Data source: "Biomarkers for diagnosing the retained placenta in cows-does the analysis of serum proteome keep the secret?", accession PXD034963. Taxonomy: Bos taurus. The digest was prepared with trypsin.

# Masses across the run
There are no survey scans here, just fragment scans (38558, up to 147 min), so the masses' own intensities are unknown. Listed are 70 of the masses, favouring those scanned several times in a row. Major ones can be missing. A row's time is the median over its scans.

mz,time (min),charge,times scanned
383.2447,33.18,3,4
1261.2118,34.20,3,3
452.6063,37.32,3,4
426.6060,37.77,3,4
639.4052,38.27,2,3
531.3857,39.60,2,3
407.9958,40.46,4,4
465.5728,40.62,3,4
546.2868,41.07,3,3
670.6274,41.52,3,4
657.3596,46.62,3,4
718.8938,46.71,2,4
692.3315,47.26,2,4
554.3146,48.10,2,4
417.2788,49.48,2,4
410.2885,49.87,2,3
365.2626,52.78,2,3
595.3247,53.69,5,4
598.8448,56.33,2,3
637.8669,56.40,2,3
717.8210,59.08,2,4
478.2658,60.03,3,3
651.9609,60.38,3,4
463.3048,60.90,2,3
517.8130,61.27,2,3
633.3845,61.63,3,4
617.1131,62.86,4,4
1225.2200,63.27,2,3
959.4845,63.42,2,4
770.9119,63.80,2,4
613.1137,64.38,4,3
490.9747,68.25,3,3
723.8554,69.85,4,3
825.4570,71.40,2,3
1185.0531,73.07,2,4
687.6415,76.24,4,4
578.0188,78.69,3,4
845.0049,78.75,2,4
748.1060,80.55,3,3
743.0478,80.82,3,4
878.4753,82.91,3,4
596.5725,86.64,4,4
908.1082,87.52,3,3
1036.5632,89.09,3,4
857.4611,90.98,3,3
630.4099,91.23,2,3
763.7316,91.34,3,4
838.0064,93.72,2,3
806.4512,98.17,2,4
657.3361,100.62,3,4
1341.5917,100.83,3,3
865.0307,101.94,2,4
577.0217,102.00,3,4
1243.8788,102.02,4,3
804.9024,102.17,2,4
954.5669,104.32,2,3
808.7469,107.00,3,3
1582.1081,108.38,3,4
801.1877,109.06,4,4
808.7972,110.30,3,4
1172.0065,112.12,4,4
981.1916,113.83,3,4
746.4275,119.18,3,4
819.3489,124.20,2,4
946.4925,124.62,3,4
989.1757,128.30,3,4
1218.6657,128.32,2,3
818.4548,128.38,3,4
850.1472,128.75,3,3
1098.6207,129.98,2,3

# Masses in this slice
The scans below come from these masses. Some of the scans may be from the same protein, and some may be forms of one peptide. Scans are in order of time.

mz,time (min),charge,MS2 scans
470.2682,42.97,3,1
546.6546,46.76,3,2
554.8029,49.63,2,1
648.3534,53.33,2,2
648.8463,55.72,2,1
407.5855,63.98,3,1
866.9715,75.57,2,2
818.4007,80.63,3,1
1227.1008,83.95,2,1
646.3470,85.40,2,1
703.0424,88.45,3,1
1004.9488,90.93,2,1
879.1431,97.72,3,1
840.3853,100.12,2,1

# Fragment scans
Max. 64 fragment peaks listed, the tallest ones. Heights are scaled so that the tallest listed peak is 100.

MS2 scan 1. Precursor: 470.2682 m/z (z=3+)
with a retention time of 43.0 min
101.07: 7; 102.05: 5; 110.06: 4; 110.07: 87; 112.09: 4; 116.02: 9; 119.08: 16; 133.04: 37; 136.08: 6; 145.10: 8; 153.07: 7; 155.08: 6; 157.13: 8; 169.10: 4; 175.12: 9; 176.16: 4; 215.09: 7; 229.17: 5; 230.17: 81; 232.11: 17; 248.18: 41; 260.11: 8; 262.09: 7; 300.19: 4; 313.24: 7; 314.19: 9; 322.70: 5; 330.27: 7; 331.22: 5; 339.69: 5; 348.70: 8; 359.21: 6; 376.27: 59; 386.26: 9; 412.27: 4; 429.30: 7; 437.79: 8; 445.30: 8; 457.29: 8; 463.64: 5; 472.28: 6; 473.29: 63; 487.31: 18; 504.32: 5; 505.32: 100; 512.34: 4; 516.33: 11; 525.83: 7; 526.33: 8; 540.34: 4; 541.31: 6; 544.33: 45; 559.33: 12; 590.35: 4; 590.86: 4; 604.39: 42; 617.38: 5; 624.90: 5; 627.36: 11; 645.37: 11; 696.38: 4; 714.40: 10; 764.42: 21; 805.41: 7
Explained peaks: 376.27 y(1) +K(+229.16), 505.32 y(2) +E, 604.39 y(3) +V, 764.42 y(4) +C(+57.02), 473.29 b(2) +DK(+229.16), 544.33 b(3) +A, 645.37 b(4) +T, 805.41 b(5) +C(+57.02), 487.31 y(2)-H2O, 627.36 b(4)-H2O, 314.19 b(4)-H2O²⁺, 445.30 a(2), 516.33 a(3), 617.38 a(4), 232.11 int C(+57.02)V-CO, 260.11 int C(+57.02)V, 262.09 int TC(+57.02), 429.30 int K(+229.16)A, 102.05 imm E, 133.04 imm C(cam), 230.17 tag ion
Ranked matches: {"DK(+229.16)ATC(+57.02)VEK(+229.16)": "99%"}
Protein: Serotransferrin (TF, Q29443)

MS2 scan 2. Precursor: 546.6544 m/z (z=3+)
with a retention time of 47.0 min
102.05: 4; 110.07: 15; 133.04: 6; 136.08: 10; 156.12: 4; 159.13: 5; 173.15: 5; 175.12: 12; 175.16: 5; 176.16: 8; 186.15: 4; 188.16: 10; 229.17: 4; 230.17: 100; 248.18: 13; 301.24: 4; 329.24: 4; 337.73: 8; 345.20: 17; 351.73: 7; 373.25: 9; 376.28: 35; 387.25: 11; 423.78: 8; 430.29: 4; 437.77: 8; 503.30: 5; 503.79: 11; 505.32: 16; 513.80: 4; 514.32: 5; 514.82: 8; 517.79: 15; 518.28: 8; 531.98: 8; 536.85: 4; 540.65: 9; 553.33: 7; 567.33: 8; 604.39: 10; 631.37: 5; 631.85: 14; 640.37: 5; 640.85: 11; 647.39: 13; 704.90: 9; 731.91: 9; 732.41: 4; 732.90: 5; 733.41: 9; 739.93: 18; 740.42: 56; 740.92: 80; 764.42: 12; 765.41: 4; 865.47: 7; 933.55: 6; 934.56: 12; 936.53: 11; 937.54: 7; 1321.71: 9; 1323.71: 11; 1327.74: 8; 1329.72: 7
Compared with scan 1, this peptide measures about 229.16 Da heavier. The peaks in common include that scan's y(1), y(2), y(3) and y(4).
Explained peaks: 376.28 y(1) +K(+229.16), 505.32 y(2) +E, 604.39 y(3) +V, 764.42 y(4) +C(+57.02), 865.47 y(5) +T, 647.39 y(7)²⁺ +K(+229.16)A, 345.20 b(1) +(+229.16)-D, 351.73 b(2)²⁺ +K(+229.16), 387.25 b(3)²⁺ +A, 437.77 b(4)²⁺ +T, 517.79 b(5)²⁺ +C(+57.02), 567.33 b(6)²⁺ +V, 631.85 b(7)²⁺ +E, 540.65 precursor-H2O³⁺, 102.05 imm E, 133.04 imm C(cam), 230.17 tag ion
Ranked matches: {"(+229.16)-DK(+229.16)ATC(+57.02)VEK(+229.16)": "99%"}
Protein: Serotransferrin (TF, Q29443)

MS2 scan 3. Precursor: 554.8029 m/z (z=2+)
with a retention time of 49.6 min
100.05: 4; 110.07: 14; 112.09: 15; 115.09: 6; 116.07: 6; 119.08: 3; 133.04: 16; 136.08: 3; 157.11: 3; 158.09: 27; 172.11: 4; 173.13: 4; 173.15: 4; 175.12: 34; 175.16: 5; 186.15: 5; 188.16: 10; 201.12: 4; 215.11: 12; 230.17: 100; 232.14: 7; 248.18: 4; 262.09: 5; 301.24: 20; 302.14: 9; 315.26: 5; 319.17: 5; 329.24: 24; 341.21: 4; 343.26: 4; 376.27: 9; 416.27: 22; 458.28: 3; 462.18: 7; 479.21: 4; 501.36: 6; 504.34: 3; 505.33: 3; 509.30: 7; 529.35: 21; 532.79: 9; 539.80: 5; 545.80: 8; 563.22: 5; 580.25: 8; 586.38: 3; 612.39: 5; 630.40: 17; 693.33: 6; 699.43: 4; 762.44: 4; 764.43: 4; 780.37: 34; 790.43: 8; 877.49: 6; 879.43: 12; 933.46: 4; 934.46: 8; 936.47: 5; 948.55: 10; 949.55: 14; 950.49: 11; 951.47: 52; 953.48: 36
Explained peaks: 175.12 y(1) +R, 232.14 y(2) +G, 319.17 y(3) +S, 479.21 y(4) +C(+57.02), 580.25 y(5) +T, 693.33 y(6) +I, 780.37 y(7) +S, 329.24 b(1) +(+229.16)-V, 416.27 b(2) +S, 529.35 b(3) +I, 630.40 b(4) +T, 790.43 b(5) +C(+57.02), 157.11 y(1)-H2O, 158.09 y(1)-NH3, 215.11 y(2)-NH3, 302.14 y(3)-NH3, 462.18 y(4)-NH3, 563.22 y(5)-NH3, 612.39 b(4)-H2O, 301.24 a(1), 501.36 a(3), 762.44 a(5), 545.80 precursor-H2O²⁺, 112.09 imm R-NH3, 133.04 imm C(cam), 230.17 tag ion
Ranked matches: {"(+229.16)-VSITC(+57.02)SGR": "99%"}
Protein: Ig lamda chain variable region (A0A6B9SE81)

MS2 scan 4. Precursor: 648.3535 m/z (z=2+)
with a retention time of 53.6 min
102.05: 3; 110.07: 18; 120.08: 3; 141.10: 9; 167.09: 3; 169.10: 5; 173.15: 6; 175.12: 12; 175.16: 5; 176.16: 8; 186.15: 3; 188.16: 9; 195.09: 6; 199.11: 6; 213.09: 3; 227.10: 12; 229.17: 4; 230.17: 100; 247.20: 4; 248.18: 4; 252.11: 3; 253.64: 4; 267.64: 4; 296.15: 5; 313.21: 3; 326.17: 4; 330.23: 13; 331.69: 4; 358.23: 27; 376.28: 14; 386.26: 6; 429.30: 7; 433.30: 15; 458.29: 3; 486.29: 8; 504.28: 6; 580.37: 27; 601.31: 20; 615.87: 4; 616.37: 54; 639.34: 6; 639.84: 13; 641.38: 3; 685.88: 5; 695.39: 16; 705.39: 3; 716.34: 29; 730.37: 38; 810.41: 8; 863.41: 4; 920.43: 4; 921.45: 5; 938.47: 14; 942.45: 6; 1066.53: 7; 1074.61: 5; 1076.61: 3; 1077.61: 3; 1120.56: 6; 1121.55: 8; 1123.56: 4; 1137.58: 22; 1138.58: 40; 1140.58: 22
Explained peaks: 376.28 y(1) +K(+229.16), 433.30 y(2) +G, 580.37 y(3) +F, 695.39 y(4) +D, 810.41 y(5) +D, 358.23 b(1) +(+229.16)-Q, 486.29 b(2) +Q, 601.31 b(3) +D, 716.34 b(4) +D, 863.41 b(5) +F, 920.43 b(6) +G, 921.45 y(6)-NH3, 330.23 a(1), 458.29 a(2), 639.34 precursor-H2O²⁺, 639.84 precursor-NH3²⁺, 120.08 imm F, 230.17 tag ion
Ranked matches: {"(+229.16)-QQDDFGK(+229.16)": "99%"}
Protein: Serotransferrin (TF, Q29443)

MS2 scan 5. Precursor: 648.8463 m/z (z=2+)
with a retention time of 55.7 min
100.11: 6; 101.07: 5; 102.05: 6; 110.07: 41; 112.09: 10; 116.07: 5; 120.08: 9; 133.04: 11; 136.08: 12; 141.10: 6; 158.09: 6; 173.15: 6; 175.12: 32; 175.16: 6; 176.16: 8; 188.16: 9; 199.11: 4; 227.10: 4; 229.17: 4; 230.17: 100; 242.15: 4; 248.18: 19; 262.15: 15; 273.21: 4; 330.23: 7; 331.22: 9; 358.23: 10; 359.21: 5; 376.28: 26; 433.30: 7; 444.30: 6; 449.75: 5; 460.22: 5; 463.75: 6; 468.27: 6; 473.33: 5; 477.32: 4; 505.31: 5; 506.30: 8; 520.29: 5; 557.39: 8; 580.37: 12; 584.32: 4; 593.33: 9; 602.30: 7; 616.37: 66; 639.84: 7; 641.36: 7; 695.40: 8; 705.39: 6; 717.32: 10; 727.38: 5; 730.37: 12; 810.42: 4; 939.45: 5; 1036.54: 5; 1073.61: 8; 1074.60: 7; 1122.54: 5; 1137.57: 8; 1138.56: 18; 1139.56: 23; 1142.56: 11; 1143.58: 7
Against scan 4, the neutral mass is about 0.99 Da heavier. Shared peaks include scan 4's b(1), y(1), y(2), y(3), y(4) and y(5). Moved by the same mass: that scan's b(3) to 602.30, b(4) to 717.32.
Explained peaks: 376.28 y(1) +K(+229.16), 433.30 y(2) +G, 580.37 y(3) +F, 695.40 y(4) +D, 810.42 y(5) +D, 939.45 y(6) +Q(+0.98), 358.23 b(1) +(+229.16)-Q, 602.30 b(3) +Q(+0.98)D, 717.32 b(4) +D, 330.23 a(1), 639.84 precursor-H2O²⁺, 101.07 imm Q, 120.08 imm F, 230.17 tag ion
Ranked matches: {"(+229.16)-QQ(+0.98)DDFGK(+229.16)": "70%", "(+229.16)-Q(+0.98)QDDFGK(+229.16)": "30%"}
These differ only in where the modification sits.
Protein: Serotransferrin (TF, Q29443)

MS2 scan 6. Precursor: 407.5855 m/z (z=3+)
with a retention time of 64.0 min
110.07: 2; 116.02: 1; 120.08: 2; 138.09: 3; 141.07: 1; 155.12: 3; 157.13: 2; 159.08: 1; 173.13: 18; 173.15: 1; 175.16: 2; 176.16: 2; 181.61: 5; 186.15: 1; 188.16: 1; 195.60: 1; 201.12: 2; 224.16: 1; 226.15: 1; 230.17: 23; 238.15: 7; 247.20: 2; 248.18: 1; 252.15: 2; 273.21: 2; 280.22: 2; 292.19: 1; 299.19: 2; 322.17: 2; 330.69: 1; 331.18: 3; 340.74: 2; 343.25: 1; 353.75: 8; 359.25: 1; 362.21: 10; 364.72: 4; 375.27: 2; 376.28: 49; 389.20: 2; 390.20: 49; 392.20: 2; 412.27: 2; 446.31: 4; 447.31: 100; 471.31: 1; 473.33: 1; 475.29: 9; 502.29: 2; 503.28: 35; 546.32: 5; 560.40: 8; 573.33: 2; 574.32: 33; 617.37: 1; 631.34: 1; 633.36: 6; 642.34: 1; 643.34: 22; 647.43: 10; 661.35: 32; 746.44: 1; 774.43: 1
Explained peaks: 376.28 y(1) +K(+229.16), 447.31 y(2) +A, 224.16 y(2)²⁺, 560.40 y(3) +I, 647.43 y(4) +S, 390.20 b(1) +(+229.16)-C(+57.02), 503.28 b(2) +L, 574.32 b(3) +A, 661.35 b(4) +S, 774.43 b(5) +I, 359.25 y(1)-NH3, 643.34 b(4)-H2O, 362.21 a(1), 475.29 a(2), 546.32 a(3), 633.36 a(4), 746.44 a(5), 141.07 int AS-H2O, 159.08 int AS, 173.13 int SI-CO, 201.12 int SI, 230.17 tag ion
Ranked matches: {"(+229.16)-C(+57.02)LASIAK(+229.16)": "99%"}
Protein: Serotransferrin (TF, Q29443)

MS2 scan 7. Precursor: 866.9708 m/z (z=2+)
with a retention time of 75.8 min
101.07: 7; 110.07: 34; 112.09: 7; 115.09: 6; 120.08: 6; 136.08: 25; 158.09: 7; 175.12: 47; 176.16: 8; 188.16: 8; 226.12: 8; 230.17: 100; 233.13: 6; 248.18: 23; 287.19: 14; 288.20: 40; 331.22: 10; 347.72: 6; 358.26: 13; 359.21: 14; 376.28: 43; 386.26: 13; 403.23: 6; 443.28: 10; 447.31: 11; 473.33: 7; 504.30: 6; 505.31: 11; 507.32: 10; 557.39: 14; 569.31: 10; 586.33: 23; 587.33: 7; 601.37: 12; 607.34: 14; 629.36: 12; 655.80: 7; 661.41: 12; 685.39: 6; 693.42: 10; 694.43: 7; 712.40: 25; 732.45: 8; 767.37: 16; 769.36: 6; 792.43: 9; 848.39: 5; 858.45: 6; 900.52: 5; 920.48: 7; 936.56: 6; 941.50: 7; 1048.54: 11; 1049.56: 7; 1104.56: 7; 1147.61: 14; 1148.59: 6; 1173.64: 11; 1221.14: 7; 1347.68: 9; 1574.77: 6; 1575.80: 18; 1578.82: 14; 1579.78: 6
Explained peaks: 175.12 y(1) +R, 288.20 y(2) +L, 586.33 y(6), 685.39 y(7) +V, 1347.68 y(12), 287.19 b(1) +(+229.16)-G, 386.26 b(2) +V, 443.28 b(3) +G, 629.36 b(4) +W, 792.43 b(5) +Y, 920.48 b(6) +Q, 1048.54 b(7) +Q, 1147.61 b(8) +V, 158.09 y(1)-NH3, 569.31 y(6)-NH3, 358.26 a(2), 601.37 a(4), 858.45 precursor-NH3²⁺, 101.07 imm Q, 112.09 imm R-NH3, 136.08 imm Y, 230.17 tag ion
Ranked matches: {"(+229.16)-GVGWYQQVPGSGLR": "99%"}
Protein: Ig lamda chain variable region (A0A6B9SE81)

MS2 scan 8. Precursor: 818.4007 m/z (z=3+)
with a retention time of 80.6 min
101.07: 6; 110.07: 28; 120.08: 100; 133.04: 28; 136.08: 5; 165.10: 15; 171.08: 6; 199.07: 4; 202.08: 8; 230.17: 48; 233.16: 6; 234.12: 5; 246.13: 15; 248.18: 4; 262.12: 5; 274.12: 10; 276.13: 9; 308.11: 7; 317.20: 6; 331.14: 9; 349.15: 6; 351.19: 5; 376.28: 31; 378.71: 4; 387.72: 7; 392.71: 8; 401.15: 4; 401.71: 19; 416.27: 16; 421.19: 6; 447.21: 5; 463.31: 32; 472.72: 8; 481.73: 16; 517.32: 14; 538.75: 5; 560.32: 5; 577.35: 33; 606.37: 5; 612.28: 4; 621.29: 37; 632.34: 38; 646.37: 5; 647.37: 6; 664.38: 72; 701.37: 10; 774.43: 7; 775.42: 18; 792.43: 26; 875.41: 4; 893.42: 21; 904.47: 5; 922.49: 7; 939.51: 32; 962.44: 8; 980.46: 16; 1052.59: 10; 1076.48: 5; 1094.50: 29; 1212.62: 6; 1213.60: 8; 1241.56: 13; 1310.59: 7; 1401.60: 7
Explained peaks: 376.28 y(1) +K(+229.16), 463.31 y(2) +S, 577.35 y(3) +N, 664.38 y(4) +S, 939.51 y(6) +FQ, 1052.59 y(7) +L, 1212.62 y(8) +C(+57.02), 317.20 b(1) +(+229.16)-S, 416.27 b(2) +V, 517.32 b(3) +T, 632.34 b(4) +D, 893.42 b(6) +C(+57.02)T, 980.46 b(7) +S, 1094.50 b(8) +N, 1241.56 b(9) +F, 1401.60 b(10) +C(+57.02), 560.32 y(3)-NH3, 646.37 y(4)-H2O, 774.43 y(5)-H2O, 775.42 y(5)-NH3, 387.72 y(5)-H2O²⁺, 922.49 y(6)-NH3, 875.41 b(6)-H2O, 962.44 b(7)-H2O, 1076.48 b(8)-H2O, 202.08 int SN, 234.12 int NF-CO, 246.13 int C(+57.02)L-CO, 262.12 int NF, 274.12 int C(+57.02)L, 276.13 int FQ, 308.11 int FC(+57.02), 331.14 int SNF-H2O, 349.15 int SNF, 421.19 int FC(+57.02)L, 101.07 imm Q, 120.08 imm F, 133.04 imm C(cam), 230.17 tag ion
Ranked matches: {"(+229.16)-SVTDC(+57.02)TSNFC(+57.02)LFQSNSK(+229.16)": "99%"}
Protein: Serotransferrin (TF, Q29443)

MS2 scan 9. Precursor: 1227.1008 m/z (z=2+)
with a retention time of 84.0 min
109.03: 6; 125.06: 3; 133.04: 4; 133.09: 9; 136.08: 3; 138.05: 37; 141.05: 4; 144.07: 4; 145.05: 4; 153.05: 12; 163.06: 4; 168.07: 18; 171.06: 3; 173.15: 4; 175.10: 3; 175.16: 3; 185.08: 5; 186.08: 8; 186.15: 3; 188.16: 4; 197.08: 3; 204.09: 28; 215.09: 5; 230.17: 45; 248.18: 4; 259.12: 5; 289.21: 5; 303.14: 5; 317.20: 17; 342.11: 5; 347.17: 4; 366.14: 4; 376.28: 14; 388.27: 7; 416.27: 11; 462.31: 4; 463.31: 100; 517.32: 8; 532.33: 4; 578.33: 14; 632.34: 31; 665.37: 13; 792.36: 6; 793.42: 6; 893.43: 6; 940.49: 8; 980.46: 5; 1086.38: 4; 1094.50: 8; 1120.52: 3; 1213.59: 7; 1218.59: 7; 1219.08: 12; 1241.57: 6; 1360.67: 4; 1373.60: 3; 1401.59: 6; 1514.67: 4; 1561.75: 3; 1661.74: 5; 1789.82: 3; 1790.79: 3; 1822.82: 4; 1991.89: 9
The same neutral mass as scan 8, in a different charge state, but 3 min later. Recurring here: that scan's b(4), b(6), b(7), b(8), b(9), b(10), y(1) and y(2).
Explained peaks: 376.28 y(1) +K(+229.16), 463.31 y(2) +S, 317.20 b(1) +(+229.16)-S, 416.27 b(2) +V, 517.32 b(3) +T, 632.34 b(4) +D, 792.36 b(5) +C(+57.02), 893.43 b(6) +T, 980.46 b(7) +S, 1094.50 b(8) +N, 1241.57 b(9) +F, 1401.59 b(10) +C(+57.02), 1514.67 b(11) +L, 1661.74 b(12) +F, 1789.82 b(13) +Q, 289.21 a(1), 388.27 a(2), 1373.60 a(10), 1218.59 precursor-NH3²⁺, 133.04 imm C(cam), 230.17 tag ion
Ranked matches: {"(+229.16)-SVTDC(+57.02)TSNFC(+57.02)LFQSNSK(+229.16)": "99%"}
Protein: Serotransferrin (TF, Q29443)

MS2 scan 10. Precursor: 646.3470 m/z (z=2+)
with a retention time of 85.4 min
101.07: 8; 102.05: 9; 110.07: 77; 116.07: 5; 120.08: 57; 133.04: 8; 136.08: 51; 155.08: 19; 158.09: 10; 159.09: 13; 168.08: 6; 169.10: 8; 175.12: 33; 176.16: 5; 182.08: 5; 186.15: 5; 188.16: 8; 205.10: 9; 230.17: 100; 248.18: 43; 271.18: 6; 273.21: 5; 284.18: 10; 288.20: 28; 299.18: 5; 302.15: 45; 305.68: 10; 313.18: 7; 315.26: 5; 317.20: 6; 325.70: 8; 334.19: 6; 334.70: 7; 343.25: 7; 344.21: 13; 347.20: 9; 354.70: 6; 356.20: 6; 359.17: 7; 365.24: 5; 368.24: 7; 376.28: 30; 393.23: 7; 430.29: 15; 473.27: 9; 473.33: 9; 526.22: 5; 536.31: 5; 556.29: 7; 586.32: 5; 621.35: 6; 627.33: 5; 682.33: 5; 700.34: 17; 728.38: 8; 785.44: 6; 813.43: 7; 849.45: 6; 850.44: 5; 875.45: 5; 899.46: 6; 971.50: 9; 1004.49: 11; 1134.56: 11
Explained peaks: 175.12 y(1) +R, 288.20 y(2) +L, 899.46 y(7), 393.23 b(1) +(+229.16)-Y, 627.33 b(3) +SF, 728.38 b(4) +T, 875.45 b(5) +F, 1004.49 b(6) +E, 158.09 y(1)-NH3, 271.18 y(2)-NH3, 365.24 a(1), 102.05 imm E, 120.08 imm F, 136.08 imm Y, 230.17 tag ion
Ranked matches: {"(+229.16)-YSFTFELR": "99%"}
Protein: Carboxypeptidase B2 (CPB2, Q2KIG3) (or a close relative)

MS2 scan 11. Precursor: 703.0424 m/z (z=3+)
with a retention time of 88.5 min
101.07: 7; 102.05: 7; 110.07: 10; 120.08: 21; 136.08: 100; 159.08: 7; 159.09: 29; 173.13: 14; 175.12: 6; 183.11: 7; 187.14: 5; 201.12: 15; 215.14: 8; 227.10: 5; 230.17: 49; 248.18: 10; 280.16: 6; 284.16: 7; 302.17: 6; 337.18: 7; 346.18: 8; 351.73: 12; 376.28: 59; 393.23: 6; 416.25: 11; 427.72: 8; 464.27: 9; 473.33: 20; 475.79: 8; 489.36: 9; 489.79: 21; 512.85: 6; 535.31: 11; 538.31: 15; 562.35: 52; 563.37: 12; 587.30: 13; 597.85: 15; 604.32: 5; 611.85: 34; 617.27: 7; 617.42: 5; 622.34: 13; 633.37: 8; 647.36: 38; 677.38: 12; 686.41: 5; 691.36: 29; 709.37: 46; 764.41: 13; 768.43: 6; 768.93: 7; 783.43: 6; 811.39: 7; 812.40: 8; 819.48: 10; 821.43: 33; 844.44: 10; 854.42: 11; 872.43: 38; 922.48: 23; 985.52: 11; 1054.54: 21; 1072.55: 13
Explained peaks: 376.28 y(1) +K(+229.16), 562.35 y(2) +W, 677.38 y(3) +D, 764.41 y(4) +S, 821.43 y(5) +G, 922.48 y(6) +T, 393.23 b(1) +(+229.16)-Y, 464.27 b(2) +A, 535.31 b(3) +A, 622.34 b(4) +S, 709.37 b(5) +S, 872.43 b(6) +Y, 985.52 b(7) +L, 1072.55 b(8) +S, 604.32 b(4)-H2O, 691.36 b(5)-H2O, 854.42 b(6)-H2O, 1054.54 b(8)-H2O, 844.44 a(6), 159.08 int AS, 173.13 int LS-CO, 183.11 int LS-H2O, 187.14 int LT-CO, 201.12 int LS, 215.14 int LT, 284.16 int SLT-H2O, 302.17 int SLT, 136.08 imm Y, 159.09 imm W, 230.17 tag ion
Ranked matches: {"(+229.16)-YAASSYLSLTGSDWK(+229.16)": "75%"}

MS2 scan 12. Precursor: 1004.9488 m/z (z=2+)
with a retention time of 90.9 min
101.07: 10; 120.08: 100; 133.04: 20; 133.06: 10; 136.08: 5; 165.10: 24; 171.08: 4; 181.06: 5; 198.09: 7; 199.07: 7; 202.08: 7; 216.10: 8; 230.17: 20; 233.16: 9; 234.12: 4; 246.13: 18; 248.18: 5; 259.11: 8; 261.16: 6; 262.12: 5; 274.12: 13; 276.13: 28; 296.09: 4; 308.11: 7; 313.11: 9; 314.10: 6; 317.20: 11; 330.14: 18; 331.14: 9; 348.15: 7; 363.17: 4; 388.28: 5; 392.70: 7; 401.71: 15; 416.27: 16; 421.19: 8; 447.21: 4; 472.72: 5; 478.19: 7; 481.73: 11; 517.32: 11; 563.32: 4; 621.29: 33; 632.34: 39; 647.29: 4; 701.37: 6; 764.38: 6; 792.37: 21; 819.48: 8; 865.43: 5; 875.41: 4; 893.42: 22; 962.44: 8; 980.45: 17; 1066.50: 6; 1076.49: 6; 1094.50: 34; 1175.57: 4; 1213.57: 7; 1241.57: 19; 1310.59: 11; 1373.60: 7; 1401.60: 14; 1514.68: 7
Relative to scan 8, the neutral mass is about 444.30 Da lighter. The peaks in common include scan 8's b(2), b(3), b(4), b(6), b(7), b(8), b(9) and b(10).
Explained peaks: 133.06 y(1) +N, 348.15 y(3) +QS, 317.20 b(1) +(+229.16)-S, 416.27 b(2) +V, 517.32 b(3) +T, 632.34 b(4) +D, 792.37 b(5) +C(+57.02), 893.42 b(6) +T, 980.45 b(7) +S, 1094.50 b(8) +N, 1241.57 b(9) +F, 1401.60 b(10) +C(+57.02), 1514.68 b(11) +L, 202.08 y(2)-H2O, 330.14 y(3)-H2O, 478.19 y(4)-NH3, 875.41 b(6)-H2O, 962.44 b(7)-H2O, 1076.49 b(8)-H2O, 388.28 a(2), 764.38 a(5), 865.43 a(6), 1066.50 a(8), 1213.57 a(9), 1373.60 a(10), 198.09 int QS-H2O, 216.10 int QS, 233.16 int LF-CO, 234.12 int NF-CO, 246.13 int C(+57.02)L-CO, 261.16 int LF, 262.12 int NF, 274.12 int C(+57.02)L, 276.13 int FQ, 308.11 int FC(+57.02), 363.17 int FQS, 421.19 int FC(+57.02)L, 101.07 imm Q, 120.08 imm F, 133.04 imm C(cam), 230.17 tag ion
Ranked matches: {"(+229.16)-SVTDC(+57.02)TSNFC(+57.02)LFQSN": "99%"}
Protein: Serotransferrin (TF, Q29443)

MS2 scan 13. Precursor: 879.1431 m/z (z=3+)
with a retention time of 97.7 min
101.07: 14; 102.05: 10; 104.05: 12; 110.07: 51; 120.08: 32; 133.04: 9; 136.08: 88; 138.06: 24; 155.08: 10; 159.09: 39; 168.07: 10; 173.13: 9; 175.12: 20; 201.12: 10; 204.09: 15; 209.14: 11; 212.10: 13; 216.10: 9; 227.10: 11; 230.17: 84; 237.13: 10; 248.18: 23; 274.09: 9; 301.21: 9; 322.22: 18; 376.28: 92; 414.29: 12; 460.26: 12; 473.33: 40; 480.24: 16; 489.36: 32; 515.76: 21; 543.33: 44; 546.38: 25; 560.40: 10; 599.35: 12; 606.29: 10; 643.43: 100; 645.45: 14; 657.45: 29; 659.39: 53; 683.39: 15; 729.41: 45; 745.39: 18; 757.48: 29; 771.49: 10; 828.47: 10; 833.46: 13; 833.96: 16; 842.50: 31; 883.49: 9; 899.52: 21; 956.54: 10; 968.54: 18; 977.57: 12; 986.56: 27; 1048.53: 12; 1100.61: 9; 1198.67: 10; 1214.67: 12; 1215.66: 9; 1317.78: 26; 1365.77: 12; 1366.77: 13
Explained peaks: 376.28 y(1) +K(+229.16), 489.36 y(2) +L, 546.38 y(3) +G, 643.43 y(4) +P, 322.22 y(4)²⁺, 757.48 y(5) +N, 301.21 b(1) +(+229.16)-A, 414.29 b(2) +L, 543.33 b(3) +E, 729.41 b(4) +W, 842.50 b(5) +L, 899.52 b(6) +G, 986.56 b(7) +S, 1214.67 b(9) +ID, 968.54 b(7)-H2O, 155.08 int PG, 173.13 int SI-CO, 201.12 int SI, 212.10 int NP, 216.10 int NT, 102.05 imm E, 136.08 imm Y, 159.09 imm W, 230.17 tag ion
Ranked matches: {"(+229.16)-ALEWLGSIDTGGNTAYNPGLK(+229.16)": "75%"}

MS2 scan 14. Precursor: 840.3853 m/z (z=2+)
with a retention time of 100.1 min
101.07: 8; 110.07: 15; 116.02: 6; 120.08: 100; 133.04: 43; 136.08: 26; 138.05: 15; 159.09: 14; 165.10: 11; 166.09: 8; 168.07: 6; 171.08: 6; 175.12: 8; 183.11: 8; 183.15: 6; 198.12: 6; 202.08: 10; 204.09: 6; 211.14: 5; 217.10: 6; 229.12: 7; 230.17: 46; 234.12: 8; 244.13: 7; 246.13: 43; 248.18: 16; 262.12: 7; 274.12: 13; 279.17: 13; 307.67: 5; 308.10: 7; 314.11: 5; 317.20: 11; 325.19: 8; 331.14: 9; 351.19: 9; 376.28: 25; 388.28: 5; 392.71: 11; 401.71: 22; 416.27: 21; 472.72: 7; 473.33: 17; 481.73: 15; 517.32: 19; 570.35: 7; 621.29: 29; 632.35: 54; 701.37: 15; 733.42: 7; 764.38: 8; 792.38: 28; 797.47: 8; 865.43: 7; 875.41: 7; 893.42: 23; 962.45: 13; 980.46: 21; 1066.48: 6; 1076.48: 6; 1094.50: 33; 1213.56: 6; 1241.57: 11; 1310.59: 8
Relative to scan 12, this peptide measures about 329.13 Da lighter. Recurring here: scan 12's b(2), b(3), b(4), b(5), b(6), b(7), b(8) and b(9).
Explained peaks: 166.09 y(1) +F, 279.17 y(2) +L, 317.20 b(1) +(+229.16)-S, 416.27 b(2) +V, 517.32 b(3) +T, 632.35 b(4) +D, 792.38 b(5) +C(+57.02), 893.42 b(6) +T, 980.46 b(7) +S, 1094.50 b(8) +N, 1241.57 b(9) +F, 875.41 b(6)-H2O, 962.45 b(7)-H2O, 1076.48 b(8)-H2O, 388.28 a(2), 764.38 a(5), 865.43 a(6), 120.08 imm F, 133.04 imm C(cam), 230.17 tag ion
Ranked matches: {"(+229.16)-SVTDC(+57.02)TSNFC(+57.02)LF": "99%"}
Protein: Serotransferrin (TF, Q29443)

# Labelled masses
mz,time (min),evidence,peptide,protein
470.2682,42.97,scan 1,DK(+229.16)ATC(+57.02)VEK(+229.16),TF
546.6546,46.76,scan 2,(+229.16)-DK(+229.16)ATC(+57.02)VEK(+229.16),TF
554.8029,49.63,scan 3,(+229.16)-VSITC(+57.02)SGR,Ig lamda chain variable region (A0A6B9SE81)
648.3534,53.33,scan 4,(+229.16)-QQDDFGK(+229.16),TF
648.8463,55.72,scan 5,(+229.16)-QQ(+0.98)DDFGK(+229.16) (site uncertain),TF
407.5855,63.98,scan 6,(+229.16)-C(+57.02)LASIAK(+229.16),TF
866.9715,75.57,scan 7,(+229.16)-GVGWYQQVPGSGLR,Ig lamda chain variable region (A0A6B9SE81)
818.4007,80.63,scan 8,(+229.16)-SVTDC(+57.02)TSNFC(+57.02)LFQSNSK(+229.16),TF
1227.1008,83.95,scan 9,(+229.16)-SVTDC(+57.02)TSNFC(+57.02)LFQSNSK(+229.16),TF
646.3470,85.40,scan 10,(+229.16)-YSFTFELR,CPB2 (or a close relative)
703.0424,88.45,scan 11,(+229.16)-YAASSYLSLTGSDWK(+229.16) (uncertain),-
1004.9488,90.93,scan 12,(+229.16)-SVTDC(+57.02)TSNFC(+57.02)LFQSN,TF
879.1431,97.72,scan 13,(+229.16)-ALEWLGSIDTGGNTAYNPGLK(+229.16) (uncertain),-
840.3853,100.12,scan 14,(+229.16)-SVTDC(+57.02)TSNFC(+57.02)LF,TF

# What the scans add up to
- Scans 1, 2, 4, 5, 6, 8, 9, 12 and 14: 6 peptides of Serotransferrin (TF, Q29443). These scans cover residues 618-625, 630-653 and 663-669 of its 704 residues.
- Scans 3 and 7: 2 peptides of Ig lamda chain variable region (A0A6B9SE81). These scans cover residues 20-27 and 35-48 of its 113 residues.